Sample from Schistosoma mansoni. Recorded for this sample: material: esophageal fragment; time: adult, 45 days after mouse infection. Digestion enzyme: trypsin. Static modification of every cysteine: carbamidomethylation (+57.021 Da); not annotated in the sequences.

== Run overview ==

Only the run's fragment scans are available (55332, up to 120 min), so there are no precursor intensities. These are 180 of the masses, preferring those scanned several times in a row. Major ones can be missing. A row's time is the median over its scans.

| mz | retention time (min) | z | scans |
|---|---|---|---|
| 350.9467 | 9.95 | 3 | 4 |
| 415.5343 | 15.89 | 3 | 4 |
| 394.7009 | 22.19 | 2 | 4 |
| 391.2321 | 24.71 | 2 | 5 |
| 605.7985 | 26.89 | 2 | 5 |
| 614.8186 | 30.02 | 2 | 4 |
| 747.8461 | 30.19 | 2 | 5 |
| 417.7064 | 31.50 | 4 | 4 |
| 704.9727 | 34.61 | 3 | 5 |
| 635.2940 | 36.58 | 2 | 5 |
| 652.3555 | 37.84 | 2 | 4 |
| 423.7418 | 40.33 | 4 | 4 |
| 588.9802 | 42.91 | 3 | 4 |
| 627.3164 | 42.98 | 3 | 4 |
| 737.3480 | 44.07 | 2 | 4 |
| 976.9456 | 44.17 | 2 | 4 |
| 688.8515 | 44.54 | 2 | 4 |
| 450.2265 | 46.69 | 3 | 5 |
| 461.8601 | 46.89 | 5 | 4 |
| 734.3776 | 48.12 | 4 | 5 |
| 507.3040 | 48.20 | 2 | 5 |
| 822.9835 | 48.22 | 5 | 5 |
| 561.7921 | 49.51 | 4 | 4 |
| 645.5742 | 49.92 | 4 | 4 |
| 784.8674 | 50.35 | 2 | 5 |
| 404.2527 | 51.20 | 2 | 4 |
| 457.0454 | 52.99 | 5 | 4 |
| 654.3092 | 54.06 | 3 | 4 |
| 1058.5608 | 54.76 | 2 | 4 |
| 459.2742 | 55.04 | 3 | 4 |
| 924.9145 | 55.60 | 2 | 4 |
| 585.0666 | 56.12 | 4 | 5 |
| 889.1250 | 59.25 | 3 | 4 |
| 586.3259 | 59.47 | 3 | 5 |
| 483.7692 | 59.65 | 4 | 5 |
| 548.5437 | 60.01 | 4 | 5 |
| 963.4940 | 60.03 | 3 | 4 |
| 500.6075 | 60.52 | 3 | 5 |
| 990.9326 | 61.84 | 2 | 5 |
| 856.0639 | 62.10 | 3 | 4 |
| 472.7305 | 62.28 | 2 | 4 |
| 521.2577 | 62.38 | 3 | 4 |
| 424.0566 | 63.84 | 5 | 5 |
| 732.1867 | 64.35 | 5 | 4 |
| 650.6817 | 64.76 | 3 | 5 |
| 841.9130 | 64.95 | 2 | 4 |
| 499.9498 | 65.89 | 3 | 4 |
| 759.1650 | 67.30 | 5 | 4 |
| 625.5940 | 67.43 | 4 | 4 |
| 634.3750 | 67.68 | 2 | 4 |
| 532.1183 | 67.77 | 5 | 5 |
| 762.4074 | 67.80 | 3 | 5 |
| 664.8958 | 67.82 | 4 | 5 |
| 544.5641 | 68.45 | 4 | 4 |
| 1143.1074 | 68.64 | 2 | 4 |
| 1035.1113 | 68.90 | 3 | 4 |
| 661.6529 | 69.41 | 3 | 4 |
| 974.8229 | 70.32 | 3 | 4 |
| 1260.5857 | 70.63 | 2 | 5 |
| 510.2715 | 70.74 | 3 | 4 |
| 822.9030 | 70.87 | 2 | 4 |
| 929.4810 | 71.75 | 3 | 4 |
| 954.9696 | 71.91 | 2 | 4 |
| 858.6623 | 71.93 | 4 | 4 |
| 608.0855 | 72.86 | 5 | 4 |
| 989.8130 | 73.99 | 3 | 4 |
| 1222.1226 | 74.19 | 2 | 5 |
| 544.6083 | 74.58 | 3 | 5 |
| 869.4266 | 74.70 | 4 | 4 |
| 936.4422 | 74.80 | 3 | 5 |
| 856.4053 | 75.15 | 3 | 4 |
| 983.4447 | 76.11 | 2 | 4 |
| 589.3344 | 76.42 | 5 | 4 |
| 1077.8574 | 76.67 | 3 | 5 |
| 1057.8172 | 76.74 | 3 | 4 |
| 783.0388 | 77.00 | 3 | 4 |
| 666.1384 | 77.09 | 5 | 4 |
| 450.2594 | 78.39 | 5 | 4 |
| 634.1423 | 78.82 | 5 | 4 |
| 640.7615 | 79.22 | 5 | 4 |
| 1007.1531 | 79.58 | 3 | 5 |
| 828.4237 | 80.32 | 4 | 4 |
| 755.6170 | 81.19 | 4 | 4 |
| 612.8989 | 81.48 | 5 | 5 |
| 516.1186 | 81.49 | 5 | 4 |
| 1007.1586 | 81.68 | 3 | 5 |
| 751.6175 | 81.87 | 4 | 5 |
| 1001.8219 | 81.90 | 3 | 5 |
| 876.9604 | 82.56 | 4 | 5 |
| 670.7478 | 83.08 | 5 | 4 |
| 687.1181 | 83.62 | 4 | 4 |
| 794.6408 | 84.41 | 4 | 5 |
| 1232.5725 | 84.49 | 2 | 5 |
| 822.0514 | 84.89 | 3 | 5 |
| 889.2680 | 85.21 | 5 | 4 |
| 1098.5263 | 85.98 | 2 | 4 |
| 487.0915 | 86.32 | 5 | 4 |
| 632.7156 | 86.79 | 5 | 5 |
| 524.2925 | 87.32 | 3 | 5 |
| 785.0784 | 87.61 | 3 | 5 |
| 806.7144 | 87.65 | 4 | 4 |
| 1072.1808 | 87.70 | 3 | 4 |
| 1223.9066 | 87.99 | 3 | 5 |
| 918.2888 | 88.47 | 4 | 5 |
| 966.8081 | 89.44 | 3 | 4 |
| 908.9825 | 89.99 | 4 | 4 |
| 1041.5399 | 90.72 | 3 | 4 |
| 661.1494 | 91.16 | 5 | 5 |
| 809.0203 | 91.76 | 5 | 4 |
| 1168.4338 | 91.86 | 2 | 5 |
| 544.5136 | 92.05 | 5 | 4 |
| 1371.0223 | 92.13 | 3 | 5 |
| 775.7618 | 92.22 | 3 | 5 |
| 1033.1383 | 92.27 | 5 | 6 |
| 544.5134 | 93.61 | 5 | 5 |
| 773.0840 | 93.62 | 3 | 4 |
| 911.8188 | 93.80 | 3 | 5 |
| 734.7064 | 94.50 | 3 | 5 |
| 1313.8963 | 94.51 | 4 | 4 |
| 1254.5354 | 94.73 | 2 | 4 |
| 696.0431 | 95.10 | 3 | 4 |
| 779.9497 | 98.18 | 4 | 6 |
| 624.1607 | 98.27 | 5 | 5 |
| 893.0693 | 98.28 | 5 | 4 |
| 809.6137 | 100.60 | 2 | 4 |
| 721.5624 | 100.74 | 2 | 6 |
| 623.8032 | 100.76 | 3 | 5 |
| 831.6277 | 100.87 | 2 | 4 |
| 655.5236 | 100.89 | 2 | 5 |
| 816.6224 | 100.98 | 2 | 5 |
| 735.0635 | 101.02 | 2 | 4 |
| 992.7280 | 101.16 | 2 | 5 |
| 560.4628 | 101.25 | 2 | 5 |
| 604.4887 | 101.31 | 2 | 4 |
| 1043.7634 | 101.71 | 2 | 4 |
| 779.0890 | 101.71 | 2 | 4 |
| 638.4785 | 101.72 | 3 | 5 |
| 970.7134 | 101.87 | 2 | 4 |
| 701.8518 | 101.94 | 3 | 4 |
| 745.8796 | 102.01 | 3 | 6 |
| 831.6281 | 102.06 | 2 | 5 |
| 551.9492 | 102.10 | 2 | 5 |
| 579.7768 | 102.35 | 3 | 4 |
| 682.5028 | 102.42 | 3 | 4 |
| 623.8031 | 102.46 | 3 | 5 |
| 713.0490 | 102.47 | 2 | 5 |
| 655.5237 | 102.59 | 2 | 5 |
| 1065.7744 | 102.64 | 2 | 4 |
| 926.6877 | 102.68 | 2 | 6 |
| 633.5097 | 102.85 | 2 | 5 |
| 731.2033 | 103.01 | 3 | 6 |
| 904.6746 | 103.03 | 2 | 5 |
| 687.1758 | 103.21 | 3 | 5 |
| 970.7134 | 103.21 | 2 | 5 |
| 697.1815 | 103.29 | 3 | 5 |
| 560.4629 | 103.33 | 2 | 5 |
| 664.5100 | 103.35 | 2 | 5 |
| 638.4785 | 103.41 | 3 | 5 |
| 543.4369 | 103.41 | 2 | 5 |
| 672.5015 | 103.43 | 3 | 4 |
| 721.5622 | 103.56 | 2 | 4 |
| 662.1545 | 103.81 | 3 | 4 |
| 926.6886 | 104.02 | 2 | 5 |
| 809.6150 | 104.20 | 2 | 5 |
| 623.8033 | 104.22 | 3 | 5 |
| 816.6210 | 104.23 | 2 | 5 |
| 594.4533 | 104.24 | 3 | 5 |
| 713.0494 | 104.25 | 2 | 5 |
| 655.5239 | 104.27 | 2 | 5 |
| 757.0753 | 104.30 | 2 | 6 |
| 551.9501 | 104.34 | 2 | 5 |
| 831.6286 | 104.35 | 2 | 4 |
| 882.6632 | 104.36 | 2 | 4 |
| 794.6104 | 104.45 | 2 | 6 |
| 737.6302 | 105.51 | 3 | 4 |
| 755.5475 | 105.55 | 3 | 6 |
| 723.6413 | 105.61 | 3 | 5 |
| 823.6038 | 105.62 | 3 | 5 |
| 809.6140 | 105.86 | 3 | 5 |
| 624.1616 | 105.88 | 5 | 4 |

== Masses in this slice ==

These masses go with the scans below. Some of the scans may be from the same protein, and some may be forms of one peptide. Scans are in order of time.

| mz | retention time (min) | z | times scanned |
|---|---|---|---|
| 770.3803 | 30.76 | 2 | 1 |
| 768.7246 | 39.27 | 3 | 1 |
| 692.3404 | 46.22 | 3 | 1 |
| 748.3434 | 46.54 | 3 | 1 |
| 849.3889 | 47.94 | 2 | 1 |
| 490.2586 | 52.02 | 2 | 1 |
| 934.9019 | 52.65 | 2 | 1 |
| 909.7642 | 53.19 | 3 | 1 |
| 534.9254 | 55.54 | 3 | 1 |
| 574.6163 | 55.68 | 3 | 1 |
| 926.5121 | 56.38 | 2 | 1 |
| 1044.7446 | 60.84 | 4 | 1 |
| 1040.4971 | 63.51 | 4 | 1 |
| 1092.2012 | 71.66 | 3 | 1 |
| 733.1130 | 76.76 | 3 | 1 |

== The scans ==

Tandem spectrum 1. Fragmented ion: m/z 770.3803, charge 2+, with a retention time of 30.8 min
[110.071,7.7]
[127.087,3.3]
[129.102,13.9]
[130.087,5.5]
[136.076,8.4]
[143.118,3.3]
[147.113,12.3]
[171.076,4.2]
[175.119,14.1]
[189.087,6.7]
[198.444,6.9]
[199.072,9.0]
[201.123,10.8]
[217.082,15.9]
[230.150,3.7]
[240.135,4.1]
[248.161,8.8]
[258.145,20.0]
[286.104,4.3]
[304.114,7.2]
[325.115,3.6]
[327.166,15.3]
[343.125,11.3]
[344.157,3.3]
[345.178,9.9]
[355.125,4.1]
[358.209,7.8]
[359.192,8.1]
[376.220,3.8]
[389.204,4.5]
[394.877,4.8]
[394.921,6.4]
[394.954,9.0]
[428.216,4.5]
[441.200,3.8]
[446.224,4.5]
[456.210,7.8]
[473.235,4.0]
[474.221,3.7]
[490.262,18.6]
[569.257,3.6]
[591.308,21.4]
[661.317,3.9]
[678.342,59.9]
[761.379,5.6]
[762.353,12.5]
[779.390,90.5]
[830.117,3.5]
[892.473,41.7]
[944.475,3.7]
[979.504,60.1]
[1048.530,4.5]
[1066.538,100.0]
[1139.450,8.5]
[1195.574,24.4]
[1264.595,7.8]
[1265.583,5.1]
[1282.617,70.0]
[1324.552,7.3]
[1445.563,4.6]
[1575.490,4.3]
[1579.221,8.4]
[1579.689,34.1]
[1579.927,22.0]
Fragment ions: 147.11 = y1, 248.16 = y2, 376.22 = y3, 490.26 = y4, 591.31 = y5, 678.34 = y6, 779.39 = y7, 892.47 = y8, 979.50 = y9, 1066.54 = y10, 1195.57 = y11, 1282.62 = y12, 258.15 = b3, 345.18 = b4, 474.22 = b5, 129.10 = y1-H2O, 130.09 = y1-NH3, 358.21 = y3-H2O, 359.19 = y3-NH3, 473.24 = y4-NH3, 661.32 = y6-NH3, 1048.53 = y10-H2O, 1264.60 = y12-H2O, 1265.58 = y12-NH3, 240.14 = b3-H2O, 327.17 = b4-H2O, 456.21 = b5-H2O, 230.15 = a3, 446.22 = a5, 171.08 = internal TS-H2O, 189.09 = internal TS, 199.07 = internal SE-H2O, 201.12 = internal IS, 217.08 = internal SE, 286.10 = internal SES-H2O, 304.11 = internal SES, 344.16 = internal TNQ, 389.20 = internal SSLT
First choice: SGISESSLTSTNQTK, confident

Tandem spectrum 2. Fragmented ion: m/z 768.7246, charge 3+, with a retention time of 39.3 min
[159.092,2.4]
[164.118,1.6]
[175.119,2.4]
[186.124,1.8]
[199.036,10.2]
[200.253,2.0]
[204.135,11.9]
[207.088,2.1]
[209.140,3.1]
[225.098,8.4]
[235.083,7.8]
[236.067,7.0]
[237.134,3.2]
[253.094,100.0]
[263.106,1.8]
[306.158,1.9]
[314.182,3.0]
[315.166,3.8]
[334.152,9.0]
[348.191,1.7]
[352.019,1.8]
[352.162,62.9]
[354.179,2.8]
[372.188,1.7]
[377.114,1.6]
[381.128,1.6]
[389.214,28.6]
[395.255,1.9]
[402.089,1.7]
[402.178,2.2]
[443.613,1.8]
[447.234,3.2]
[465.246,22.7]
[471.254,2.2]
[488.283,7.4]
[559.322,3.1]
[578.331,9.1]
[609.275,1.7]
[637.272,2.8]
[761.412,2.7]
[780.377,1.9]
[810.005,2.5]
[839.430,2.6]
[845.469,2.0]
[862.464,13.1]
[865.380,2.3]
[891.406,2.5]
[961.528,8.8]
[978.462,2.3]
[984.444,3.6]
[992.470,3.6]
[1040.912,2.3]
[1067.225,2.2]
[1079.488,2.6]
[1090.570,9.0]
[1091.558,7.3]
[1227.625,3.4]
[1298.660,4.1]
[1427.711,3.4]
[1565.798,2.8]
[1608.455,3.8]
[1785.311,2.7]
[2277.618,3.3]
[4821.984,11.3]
Fragment ions: 204.14 = y2, 389.21 = y4, 488.28 = y5, 559.32 = y6, 761.41 = y8, 862.46 = y9, 961.53 = y10, 1090.57 = y11, 1227.63 = y12, 1298.66 = y13, 1427.71 = y14, 253.09 = b2, 352.16 = b3, 465.25 = b4, 578.33 = b5, 186.12 = y2-H2O, 314.18 = y3-H2O, 315.17 = y3-NH3, 372.19 = y4-NH3, 471.25 = y5-NH3, 235.08 = b2-H2O, 334.15 = b3-H2O, 447.23 = b4-H2O, 225.10 = a2, 209.14 = internal HV-CO, 237.13 = internal HV
First choice: DHVLLGGGQEAHEVTTTAVGQGK, confident

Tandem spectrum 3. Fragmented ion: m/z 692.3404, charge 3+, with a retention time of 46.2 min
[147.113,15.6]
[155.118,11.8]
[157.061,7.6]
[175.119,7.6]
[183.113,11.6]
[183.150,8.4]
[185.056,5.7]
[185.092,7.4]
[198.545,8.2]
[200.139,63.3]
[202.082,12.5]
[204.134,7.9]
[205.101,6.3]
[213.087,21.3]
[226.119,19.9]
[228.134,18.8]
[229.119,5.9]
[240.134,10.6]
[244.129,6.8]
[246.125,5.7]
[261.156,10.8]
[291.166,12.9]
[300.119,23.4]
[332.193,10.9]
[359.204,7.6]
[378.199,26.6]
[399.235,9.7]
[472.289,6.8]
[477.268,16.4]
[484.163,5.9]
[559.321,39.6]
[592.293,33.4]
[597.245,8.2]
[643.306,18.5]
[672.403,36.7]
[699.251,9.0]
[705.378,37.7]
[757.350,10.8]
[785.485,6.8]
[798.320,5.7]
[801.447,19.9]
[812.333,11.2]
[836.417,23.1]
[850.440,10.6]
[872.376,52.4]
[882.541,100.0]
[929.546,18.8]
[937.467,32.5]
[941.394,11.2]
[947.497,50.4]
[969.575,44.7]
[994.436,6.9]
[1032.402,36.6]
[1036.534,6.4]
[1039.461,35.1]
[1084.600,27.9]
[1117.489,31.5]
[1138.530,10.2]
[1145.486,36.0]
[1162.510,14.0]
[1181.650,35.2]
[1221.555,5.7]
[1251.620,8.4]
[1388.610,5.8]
Fragment ions: 147.11 = y1, 204.13 = y2, 291.17 = y3, 378.20 = y4, 477.27 = y5, 592.29 = y6, 705.38 = y7, 836.42 = y8, 937.47 = y9, 1036.53 = y10, 1251.62 = y13, 228.13 = b2, 1039.46 = b10, 1138.53 = b11, 200.14 = a2, 484.16 = internal CGHE
First choice: NIICGHESGAVTMIDVSSGK, fairly confident
Likely also present: SNPDSPIISISPR (2+), giving 175.12 = y1, 202.08 = b2, 359.20 = y3, 472.29 = y4, 559.32 = y5, 672.40 = y6, 785.49 = y7, 882.54 = y8, 969.58 = y9, 1084.60 = y10, 1181.65 = y11

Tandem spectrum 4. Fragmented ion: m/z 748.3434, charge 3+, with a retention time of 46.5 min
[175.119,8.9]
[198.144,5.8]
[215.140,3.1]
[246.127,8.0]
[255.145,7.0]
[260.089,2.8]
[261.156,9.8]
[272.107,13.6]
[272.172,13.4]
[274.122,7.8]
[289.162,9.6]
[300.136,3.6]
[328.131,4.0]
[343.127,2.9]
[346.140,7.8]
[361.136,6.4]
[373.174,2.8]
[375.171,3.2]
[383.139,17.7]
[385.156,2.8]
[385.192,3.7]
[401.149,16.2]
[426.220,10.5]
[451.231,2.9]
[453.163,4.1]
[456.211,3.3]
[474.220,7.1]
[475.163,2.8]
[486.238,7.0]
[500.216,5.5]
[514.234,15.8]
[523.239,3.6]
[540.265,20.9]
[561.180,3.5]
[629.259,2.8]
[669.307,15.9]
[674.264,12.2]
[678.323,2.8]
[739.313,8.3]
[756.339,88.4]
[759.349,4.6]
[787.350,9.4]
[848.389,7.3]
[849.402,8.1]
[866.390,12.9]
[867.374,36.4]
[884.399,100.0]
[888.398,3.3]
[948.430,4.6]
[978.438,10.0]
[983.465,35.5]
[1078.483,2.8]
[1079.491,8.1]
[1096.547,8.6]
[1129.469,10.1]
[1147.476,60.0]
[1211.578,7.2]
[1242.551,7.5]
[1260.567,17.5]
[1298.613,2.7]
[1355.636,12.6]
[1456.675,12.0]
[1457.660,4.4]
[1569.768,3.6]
Fragment ions: no assignments
First choice: none found

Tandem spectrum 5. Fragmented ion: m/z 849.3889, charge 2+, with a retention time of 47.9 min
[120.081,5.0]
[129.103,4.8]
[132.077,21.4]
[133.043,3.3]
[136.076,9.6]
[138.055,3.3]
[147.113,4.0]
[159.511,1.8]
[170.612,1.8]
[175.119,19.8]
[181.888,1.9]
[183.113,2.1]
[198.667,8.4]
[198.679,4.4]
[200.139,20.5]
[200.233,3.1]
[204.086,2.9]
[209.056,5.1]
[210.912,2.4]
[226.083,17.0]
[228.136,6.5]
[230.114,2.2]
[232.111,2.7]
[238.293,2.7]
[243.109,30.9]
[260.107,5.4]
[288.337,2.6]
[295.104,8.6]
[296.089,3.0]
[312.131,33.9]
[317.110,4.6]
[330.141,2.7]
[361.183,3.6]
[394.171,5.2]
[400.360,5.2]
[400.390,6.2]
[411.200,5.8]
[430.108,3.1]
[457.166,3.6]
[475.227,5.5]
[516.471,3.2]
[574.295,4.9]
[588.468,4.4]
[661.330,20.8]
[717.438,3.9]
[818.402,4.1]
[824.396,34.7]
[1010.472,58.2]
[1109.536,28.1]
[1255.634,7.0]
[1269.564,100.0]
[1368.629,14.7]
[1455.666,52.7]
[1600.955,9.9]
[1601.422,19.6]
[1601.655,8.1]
Fragment ions: 175.12 = y1, 361.18 = y3, 475.23 = y4, 574.30 = y5, 661.33 = y6, 824.40 = y7, 1010.47 = y8, 1109.54 = y9, 1269.56 = y10, 1368.63 = y11, 1455.67 = y12, 243.11 = b2, 330.14 = b3, 226.08 = b2-NH3, 312.13 = b3-H2O, 411.20 = b4-H2O, 232.11 = internal VC-CO, 260.11 = internal VC, 133.04 = imm. C(cam), 136.08 = imm. Y
First choice: NQSVCVWYSVNGER, confident

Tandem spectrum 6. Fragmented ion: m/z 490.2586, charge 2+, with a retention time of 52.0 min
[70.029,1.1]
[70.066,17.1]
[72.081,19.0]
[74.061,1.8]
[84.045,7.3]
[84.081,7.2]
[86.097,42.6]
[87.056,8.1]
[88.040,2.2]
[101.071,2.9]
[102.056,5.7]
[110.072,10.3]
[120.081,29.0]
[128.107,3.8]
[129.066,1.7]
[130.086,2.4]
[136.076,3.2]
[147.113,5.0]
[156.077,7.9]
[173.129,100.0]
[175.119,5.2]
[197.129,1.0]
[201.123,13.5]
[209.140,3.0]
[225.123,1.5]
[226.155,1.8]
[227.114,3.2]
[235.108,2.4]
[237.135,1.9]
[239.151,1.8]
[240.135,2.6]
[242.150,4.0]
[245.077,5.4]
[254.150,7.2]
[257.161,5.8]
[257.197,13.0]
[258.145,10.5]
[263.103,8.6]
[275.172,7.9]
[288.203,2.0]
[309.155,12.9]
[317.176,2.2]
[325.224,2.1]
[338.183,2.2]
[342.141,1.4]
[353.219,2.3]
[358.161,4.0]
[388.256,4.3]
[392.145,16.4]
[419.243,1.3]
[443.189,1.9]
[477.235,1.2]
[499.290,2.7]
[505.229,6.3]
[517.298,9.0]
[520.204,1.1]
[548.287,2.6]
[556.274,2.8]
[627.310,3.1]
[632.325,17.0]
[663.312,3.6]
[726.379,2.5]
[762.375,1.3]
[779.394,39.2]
Fragment ions: 147.11 = y1, 275.17 = y2, 388.26 = y3, 517.30 = y4, 632.33 = y5, 779.39 = y6, 201.12 = b2, 130.09 = y1-NH3, 257.16 = y2-H2O, 258.15 = y2-NH3, 499.29 = y4-H2O, 173.13 = a2, 235.11 = internal FD-CO, 242.15 = internal LQ, 245.08 = internal DE, 263.10 = internal FD, 358.16 = internal DEL, 392.15 = internal FDE, 505.23 = internal LFDE, 84.05 = imm. E-H2O, 84.08 = imm. K-NH3, 86.10 = imm. L/I, 88.04 = imm. D, 101.07 = imm. Q, 102.06 = imm. E, 120.08 = imm. F
First choice: SLFDELQK, confident

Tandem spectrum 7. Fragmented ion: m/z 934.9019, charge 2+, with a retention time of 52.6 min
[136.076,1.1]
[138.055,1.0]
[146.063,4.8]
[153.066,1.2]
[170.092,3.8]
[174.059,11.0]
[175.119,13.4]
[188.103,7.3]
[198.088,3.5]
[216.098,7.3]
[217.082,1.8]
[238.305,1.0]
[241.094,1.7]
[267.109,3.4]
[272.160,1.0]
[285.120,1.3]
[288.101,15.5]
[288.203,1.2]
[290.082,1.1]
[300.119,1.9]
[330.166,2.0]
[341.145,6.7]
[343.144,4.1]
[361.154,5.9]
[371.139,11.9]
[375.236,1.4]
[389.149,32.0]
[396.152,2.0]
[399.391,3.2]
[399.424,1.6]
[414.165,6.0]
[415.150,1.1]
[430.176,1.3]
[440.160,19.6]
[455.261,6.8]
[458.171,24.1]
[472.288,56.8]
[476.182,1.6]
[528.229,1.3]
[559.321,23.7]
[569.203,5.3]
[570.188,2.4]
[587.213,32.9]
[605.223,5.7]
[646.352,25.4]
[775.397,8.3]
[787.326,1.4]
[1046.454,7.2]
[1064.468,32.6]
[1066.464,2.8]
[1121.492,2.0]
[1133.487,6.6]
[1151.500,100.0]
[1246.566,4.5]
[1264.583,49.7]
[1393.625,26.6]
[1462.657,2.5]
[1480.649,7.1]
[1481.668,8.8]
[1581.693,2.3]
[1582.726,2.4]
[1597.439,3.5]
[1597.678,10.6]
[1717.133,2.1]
Fragment ions: 175.12 = y1, 288.20 = y2, 375.24 = y3, 472.29 = y4, 559.32 = y5, 646.35 = y6, 775.40 = y7, 1064.47 = y9, 1151.50 = y10, 1264.58 = y11, 1393.63 = y12, 1480.65 = y13, 1581.69 = y14, 174.06 = b1, 288.10 = b2, 389.15 = b3, 476.18 = b4, 605.22 = b5, 455.26 = y4-NH3, 1046.45 = y9-H2O, 1133.49 = y10-H2O, 1246.57 = y11-H2O, 1462.66 = y13-H2O, 371.14 = b3-H2O, 458.17 = b4-H2O, 587.21 = b5-H2O, 787.33 = b7-H2O, 146.06 = a1, 361.15 = a3, 188.10 = internal NT-CO, 198.09 = internal NT-H2O, 216.10 = internal NT, 217.08 = internal SE, 290.08 = internal EC, 330.17 = internal SEL
First choice: [Acetyl]-MNTSELSECESSPSIR, confident

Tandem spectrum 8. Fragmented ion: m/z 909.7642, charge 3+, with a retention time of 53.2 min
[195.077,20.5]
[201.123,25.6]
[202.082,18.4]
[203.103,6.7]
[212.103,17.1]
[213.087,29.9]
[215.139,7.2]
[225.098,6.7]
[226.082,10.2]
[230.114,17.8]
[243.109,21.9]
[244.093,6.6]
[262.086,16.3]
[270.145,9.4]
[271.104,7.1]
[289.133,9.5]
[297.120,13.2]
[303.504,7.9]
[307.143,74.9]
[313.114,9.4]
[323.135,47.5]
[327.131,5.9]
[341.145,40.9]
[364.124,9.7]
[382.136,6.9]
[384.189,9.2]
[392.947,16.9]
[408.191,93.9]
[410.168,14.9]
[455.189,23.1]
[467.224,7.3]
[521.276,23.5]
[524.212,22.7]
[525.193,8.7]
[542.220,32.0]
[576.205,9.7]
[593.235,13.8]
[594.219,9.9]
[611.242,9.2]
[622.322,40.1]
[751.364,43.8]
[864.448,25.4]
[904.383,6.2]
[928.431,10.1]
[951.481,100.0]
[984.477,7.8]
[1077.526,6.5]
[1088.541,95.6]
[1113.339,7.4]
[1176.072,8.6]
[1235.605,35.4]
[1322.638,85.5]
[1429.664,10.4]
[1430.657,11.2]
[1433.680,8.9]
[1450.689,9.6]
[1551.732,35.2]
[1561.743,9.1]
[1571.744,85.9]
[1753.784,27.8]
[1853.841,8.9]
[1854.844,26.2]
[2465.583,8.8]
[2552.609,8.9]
Fragment ions: 307.14 = y2, 408.19 = y3, 521.28 = y4, 622.32 = y5, 751.36 = y6, 864.45 = y7, 951.48 = y8, 1088.54 = y9, 1235.61 = y10, 1322.64 = y11, 1450.69 = y12, 1551.73 = y13, 1753.78 = y15, 1854.84 = y16, 984.48 = y17^2+, 289.13 = y2-H2O, 1433.68 = y12-NH3, 1176.07 = y21-H2O^2+, 213.09 = b2-H2O, 341.15 = b3-H2O, 455.19 = b4-H2O, 542.22 = b5-H2O, 203.10 = a2, 201.12 = internal SL, 202.08 = internal NS, 212.10 = internal TQ-H2O, 215.14 = internal LT, 225.10 = internal HS, 230.11 = internal TQ, 243.11 = internal QN, 262.09 = internal TC, 467.22 = internal HSIE
First choice: ETQNSSLLTSDTQSFHSIETITCK, confident

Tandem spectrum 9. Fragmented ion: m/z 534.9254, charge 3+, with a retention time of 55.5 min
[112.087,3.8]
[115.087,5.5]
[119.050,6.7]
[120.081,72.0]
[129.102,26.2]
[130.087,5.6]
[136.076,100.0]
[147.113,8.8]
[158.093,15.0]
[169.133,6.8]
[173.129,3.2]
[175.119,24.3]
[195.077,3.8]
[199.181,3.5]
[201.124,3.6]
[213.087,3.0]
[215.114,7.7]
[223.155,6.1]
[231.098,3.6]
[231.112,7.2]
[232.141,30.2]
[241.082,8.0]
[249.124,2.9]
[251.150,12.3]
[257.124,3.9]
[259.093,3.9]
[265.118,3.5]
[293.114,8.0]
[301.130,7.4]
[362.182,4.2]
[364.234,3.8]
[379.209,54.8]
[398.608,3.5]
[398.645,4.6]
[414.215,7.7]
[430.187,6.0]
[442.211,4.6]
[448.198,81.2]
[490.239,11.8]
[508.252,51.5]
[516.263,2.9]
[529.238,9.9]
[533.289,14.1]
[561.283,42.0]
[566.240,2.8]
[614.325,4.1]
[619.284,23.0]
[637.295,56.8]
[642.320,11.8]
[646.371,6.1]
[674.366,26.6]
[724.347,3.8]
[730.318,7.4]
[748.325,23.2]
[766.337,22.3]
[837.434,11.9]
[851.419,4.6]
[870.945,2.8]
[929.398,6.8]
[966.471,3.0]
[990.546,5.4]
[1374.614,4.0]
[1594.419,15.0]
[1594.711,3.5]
Fragment ions: 175.12 = y1, 232.14 = y2, 379.21 = y3, 508.25 = y4, 637.30 = y5, 766.34 = y6, 929.40 = y7, 448.20 = b3, 561.28 = b4, 674.37 = b5, 837.43 = b6, 966.47 = b7, 158.09 = y1-NH3, 215.11 = y2-NH3, 362.18 = y3-NH3, 490.24 = y4-H2O, 619.28 = y5-H2O, 748.33 = y6-H2O, 430.19 = b3-H2O, 533.29 = a4, 646.37 = a5, 223.16 = internal HL-CO, 231.10 = internal EE-CO, 241.08 = internal EE-H2O, 251.15 = internal HL, 259.09 = internal EE, 265.12 = internal YE-CO, 293.11 = internal YE, 301.13 = internal YH, 364.23 = internal HLI, 414.22 = internal YHL, 112.09 = imm. R-NH3, 120.08 = imm. F, 136.08 = imm. Y
First choice: FYHLIYEEEFGR, confident

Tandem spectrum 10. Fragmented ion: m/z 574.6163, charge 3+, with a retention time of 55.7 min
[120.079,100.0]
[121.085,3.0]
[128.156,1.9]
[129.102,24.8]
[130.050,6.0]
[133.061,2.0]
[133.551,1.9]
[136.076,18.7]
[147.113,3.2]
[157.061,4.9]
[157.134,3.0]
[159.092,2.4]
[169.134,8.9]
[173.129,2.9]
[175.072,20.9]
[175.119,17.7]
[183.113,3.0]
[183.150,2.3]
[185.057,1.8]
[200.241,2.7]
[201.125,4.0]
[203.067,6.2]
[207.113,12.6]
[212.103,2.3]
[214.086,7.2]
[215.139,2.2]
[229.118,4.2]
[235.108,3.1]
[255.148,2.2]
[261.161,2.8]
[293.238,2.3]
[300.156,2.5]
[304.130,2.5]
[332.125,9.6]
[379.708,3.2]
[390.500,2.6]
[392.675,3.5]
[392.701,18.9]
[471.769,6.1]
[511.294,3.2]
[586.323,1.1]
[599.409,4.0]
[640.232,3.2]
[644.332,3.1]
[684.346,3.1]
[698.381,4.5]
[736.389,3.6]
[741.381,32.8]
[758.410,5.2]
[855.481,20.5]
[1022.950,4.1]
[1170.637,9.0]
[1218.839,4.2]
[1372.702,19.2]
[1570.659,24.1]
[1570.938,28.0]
Fragment ions: 175.12 = y1, 758.41 = y6, 379.71 = y6^2+, 471.77 = y8^2+, 1170.64 = y10, 1372.70 = y12, 203.07 = b2, 644.33 = y5-NH3, 741.38 = y6-NH3, 185.06 = b2-H2O, 332.13 = b3-H2O, 175.07 = a2, 201.13 = internal DL-CO, 207.11 = internal SF-CO, 229.12 = internal DL, 235.11 = internal SF, 300.16 = internal LDA, 120.08 = imm. F
First choice: DSFSDLDALPCGLRR, fairly confident

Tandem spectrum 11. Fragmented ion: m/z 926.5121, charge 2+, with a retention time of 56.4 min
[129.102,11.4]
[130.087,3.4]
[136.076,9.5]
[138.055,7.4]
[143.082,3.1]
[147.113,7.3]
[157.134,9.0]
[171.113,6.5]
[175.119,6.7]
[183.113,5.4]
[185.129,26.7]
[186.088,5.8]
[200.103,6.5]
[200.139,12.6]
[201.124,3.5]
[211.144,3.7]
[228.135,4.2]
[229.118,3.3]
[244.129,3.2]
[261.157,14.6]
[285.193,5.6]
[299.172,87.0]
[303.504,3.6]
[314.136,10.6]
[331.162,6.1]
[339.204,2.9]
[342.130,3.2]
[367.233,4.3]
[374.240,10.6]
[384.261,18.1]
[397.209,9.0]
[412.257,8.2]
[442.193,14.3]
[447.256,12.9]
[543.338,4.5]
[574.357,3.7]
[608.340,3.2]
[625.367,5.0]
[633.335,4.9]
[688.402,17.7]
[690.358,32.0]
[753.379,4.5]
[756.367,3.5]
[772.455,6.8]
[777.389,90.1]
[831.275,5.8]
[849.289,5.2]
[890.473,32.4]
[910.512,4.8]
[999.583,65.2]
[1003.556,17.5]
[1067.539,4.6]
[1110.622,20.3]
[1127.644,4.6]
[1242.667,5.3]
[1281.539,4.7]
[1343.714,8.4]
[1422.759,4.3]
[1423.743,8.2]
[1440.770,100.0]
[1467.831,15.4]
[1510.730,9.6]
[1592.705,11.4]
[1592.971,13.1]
Fragment ions: 147.11 = y1, 261.16 = y2, 374.24 = y3, 574.36 = y5, 688.40 = y6, 999.58 = y9, 1127.64 = y10, 1242.67 = y11, 1343.71 = y12, 1440.77 = y13, 185.13 = b2, 299.17 = b3, 412.26 = b4, 129.10 = y1-H2O, 130.09 = y1-NH3, 244.13 = y2-NH3, 1110.62 = y10-NH3, 1422.76 = y13-H2O, 1423.74 = y13-NH3, 157.13 = a2, 384.26 = a4, 183.11 = internal SI-H2O, 186.09 = internal AN, 200.14 = internal NL-CO, 201.12 = internal SI, 211.14 = internal LP, 228.14 = internal NL, 314.14 = internal PTD, 442.19 = internal PTDQ
First choice: LANLPTDQPTINSIINK, confident

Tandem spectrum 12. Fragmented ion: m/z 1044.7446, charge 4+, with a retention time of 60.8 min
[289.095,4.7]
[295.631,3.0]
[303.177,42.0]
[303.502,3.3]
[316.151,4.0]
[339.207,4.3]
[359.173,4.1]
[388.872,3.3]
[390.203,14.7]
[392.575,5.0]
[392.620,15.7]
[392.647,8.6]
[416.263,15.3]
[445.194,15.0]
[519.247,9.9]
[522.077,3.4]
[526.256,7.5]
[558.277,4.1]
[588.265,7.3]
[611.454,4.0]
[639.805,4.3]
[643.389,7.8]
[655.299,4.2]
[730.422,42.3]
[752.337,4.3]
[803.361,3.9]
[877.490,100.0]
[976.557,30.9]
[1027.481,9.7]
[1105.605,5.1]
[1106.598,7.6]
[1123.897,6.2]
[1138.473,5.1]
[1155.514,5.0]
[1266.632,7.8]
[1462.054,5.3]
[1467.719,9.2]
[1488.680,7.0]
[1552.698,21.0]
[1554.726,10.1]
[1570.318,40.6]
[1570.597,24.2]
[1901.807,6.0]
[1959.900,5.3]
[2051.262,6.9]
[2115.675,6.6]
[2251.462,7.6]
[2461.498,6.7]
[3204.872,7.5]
Fragment ions: 303.18 = y3, 416.26 = y4, 643.39 = y6, 730.42 = y7, 877.49 = y8, 976.56 = y9, 1105.61 = y10, 359.17 = b3, 289.10 = internal CQ
First choice: VVCQDTGQPSIGHHM[Oxidation]GPLETGQIYSGGSCEVFSNLIGAR with an M+1 precursor, doubtful; else VVCQDTGQP[Oxidation]SIGHHMGPLETGQIYSGGSCEVFSNLIGAR with an M+1 precursor, doubtful; else VVCQDTGQPSIGHHMGP[Oxidation]LETGQIYSGGSCEVFSNLIGAR with an M+1 precursor, doubtful
The peaks do not settle the modification site.

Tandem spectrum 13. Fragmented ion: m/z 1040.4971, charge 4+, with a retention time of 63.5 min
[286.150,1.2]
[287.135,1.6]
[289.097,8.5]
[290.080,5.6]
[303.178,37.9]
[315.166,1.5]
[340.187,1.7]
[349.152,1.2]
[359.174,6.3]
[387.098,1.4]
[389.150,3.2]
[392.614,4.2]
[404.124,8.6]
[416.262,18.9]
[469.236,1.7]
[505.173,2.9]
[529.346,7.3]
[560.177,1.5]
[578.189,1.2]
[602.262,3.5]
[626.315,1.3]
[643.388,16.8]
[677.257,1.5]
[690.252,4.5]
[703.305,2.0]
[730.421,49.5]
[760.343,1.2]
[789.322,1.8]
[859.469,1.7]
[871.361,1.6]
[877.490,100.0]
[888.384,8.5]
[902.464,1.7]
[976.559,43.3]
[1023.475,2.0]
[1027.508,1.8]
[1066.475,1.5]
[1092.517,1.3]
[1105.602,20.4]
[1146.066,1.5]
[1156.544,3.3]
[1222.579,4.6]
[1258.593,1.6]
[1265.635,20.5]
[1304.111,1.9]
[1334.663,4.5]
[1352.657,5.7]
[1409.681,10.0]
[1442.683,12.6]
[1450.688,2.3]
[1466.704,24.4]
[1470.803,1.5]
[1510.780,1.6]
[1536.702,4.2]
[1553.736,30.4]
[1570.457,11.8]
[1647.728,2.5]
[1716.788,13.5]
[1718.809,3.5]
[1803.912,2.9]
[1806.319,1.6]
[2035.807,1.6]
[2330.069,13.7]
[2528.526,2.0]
Fragment ions: 303.18 = y3, 416.26 = y4, 529.35 = y5, 643.39 = y6, 730.42 = y7, 877.49 = y8, 976.56 = y9, 1105.60 = y10, 1265.64 = y11, 1352.66 = y12, 1409.68 = y13, 1466.70 = y14, 1553.74 = y15, 1716.79 = y16, 359.17 = b3, 602.26 = b5, 703.31 = b6, 888.38 = b8, 1647.73 = b15, 2330.07 = b22, 286.15 = y3-NH3, 859.47 = y8-H2O, 1334.66 = y12-H2O, 1536.70 = y15-NH3, 1450.69 = y27-NH3^2+, 871.36 = b8-NH3, 1156.54 = b22-H2O^2+, 287.14 = internal TGQ, 289.10 = internal CQ, 290.08 = internal CE, 315.17 = internal SNL, 340.19 = internal PLE, 349.15 = internal FSN, 389.15 = internal CEV, 404.12 = internal CQD, 505.17 = internal CQDT, 626.32 = internal PLETGQ
First choice: VVCQDTGQPSIGHHMGPLETGQIYSGGSCEVFSNLIGAR, confident

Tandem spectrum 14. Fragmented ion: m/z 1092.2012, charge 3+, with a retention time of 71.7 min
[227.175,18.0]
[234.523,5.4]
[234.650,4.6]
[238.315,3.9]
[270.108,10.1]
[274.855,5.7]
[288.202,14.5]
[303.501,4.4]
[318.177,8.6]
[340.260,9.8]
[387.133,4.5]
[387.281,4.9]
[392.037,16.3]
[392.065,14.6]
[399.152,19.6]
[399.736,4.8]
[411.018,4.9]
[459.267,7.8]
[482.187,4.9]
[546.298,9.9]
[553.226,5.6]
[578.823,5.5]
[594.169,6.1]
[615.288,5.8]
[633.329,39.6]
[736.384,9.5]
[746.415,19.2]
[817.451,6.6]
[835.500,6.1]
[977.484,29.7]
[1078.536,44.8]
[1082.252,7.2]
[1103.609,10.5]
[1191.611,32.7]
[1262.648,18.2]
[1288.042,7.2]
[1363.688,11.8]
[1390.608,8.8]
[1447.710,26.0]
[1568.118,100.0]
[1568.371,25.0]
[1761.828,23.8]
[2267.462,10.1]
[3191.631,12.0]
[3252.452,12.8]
Fragment ions: 459.27 = y4, 546.30 = y5, 633.33 = y6, 746.42 = y7, 817.45 = y8, 977.48 = y9, 1078.54 = y10, 1191.61 = y11, 1262.65 = y12, 1363.69 = y13, 1761.83 = y17, 227.18 = b2, 340.26 = b3, 270.11 = internal PDG, 399.15 = internal PDGE
First choice: LLILSGECDVNEVAPDGETALTCAISSNAVR, fairly confident

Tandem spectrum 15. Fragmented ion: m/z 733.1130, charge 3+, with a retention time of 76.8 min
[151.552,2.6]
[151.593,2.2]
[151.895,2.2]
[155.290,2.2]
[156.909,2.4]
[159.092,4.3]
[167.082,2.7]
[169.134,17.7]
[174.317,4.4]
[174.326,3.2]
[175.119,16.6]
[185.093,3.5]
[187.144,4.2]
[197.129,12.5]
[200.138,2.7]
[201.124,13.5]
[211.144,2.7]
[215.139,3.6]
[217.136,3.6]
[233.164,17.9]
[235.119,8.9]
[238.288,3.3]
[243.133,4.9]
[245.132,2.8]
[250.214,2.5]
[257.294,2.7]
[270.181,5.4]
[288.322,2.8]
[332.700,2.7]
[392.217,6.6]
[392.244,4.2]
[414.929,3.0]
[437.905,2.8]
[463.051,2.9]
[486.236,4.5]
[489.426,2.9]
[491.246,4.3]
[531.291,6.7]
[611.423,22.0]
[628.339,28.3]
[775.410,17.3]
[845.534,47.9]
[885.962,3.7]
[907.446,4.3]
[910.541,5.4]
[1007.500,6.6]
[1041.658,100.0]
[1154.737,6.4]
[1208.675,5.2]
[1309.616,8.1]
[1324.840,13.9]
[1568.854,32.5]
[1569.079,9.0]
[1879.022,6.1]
Fragment ions: 175.12 = y1, 611.42 = y5, 845.53 = y7, 1041.66 = y9, 1154.74 = y10, 1324.84 = y12, 486.24 = b4-NH3, 233.16 = a2, 169.13 = internal PV-CO, 187.14 = internal TL-CO, 197.13 = internal PV, 211.14 = internal LP, 215.14 = internal TL, 235.12 = internal PH, 270.18 = internal LVG
First choice: FLQNGTLVGLLPVPHPILIR, fairly confident

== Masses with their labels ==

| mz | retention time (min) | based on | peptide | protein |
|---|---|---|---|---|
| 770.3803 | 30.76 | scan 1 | SGISESSLTSTNQTK | Protein HID1 (A0A5K4EEH2) |
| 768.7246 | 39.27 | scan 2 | DHVLLGGGQEAHEVTTTAVGQGK | Eukaryotic translation initiation factor 3 subunit I (A0A3Q0KBV4) |
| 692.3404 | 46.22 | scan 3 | NIICGHESGAVTMIDVSSGK | Eukaryotic translation initiation factor 3 subunit I (A0A3Q0KBV4) |
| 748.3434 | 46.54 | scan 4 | unknown | - |
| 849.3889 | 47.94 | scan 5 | NQSVCVWYSVNGER | Eukaryotic translation initiation factor 3 subunit I (A0A3Q0KBV4) |
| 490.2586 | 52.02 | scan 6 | SLFDELQK | Putative cytosolic purine 5-nucleotidase (A0A3Q0KP95) |
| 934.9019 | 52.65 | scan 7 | [Acetyl]-MNTSELSECESSPSIR | Putative cytosolic purine 5-nucleotidase (A0A3Q0KP95) |
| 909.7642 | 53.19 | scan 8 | ETQNSSLLTSDTQSFHSIETITCK | Protein HID1 (A0A5K4EEH2) |
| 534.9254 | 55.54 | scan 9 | FYHLIYEEEFGR | Eukaryotic translation initiation factor 3 subunit I (A0A3Q0KBV4) |
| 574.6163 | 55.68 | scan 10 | DSFSDLDALPCGLRR | Putative cytosolic purine 5-nucleotidase (A0A3Q0KP95) |
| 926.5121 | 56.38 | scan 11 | LANLPTDQPTINSIINK | Protein HID1 (A0A5K4EEH2) |
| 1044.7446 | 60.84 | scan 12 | VVCQDTGQPSIGHHM[Oxidation]GPLETGQIYSGGSCEVFSNLIGAR with an M+1 precursor (only a guess) | Putative cytosolic purine 5-nucleotidase (A0A3Q0KP95), if the peptide is right |
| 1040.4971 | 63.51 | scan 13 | VVCQDTGQPSIGHHMGPLETGQIYSGGSCEVFSNLIGAR | Putative cytosolic purine 5-nucleotidase (A0A3Q0KP95) |
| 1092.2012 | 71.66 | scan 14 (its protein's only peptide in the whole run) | LLILSGECDVNEVAPDGETALTCAISSNAVR | Putative multiple ankyrin repeats single kh domain protein (A0A3Q0KQT9) (rests on one peptide) |
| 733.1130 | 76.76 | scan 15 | FLQNGTLVGLLPVPHPILIR | Protein HID1 (A0A5K4EEH2) |

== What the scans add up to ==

- Scans 1, 8, 11 and 15: 4 peptides of Protein HID1 (A0A5K4EEH2). These scans cover residues 587-603, 791-829 and 903-922 of its 965 residues.
- Scans 2, 3, 5 and 9: 4 peptides of Eukaryotic translation initiation factor 3 subunit I (A0A3Q0KBV4). These scans cover residues 31-44, 161-180, 243-265 and 270-281 of its 327 residues.
- Scans 6, 7, 10 and 13: 4 peptides of Putative cytosolic purine 5-nucleotidase (A0A3Q0KP95). These scans cover residues 1-16, 291-329, 374-381 and 485-499 of its 546 residues. Scan 12 may belong here too.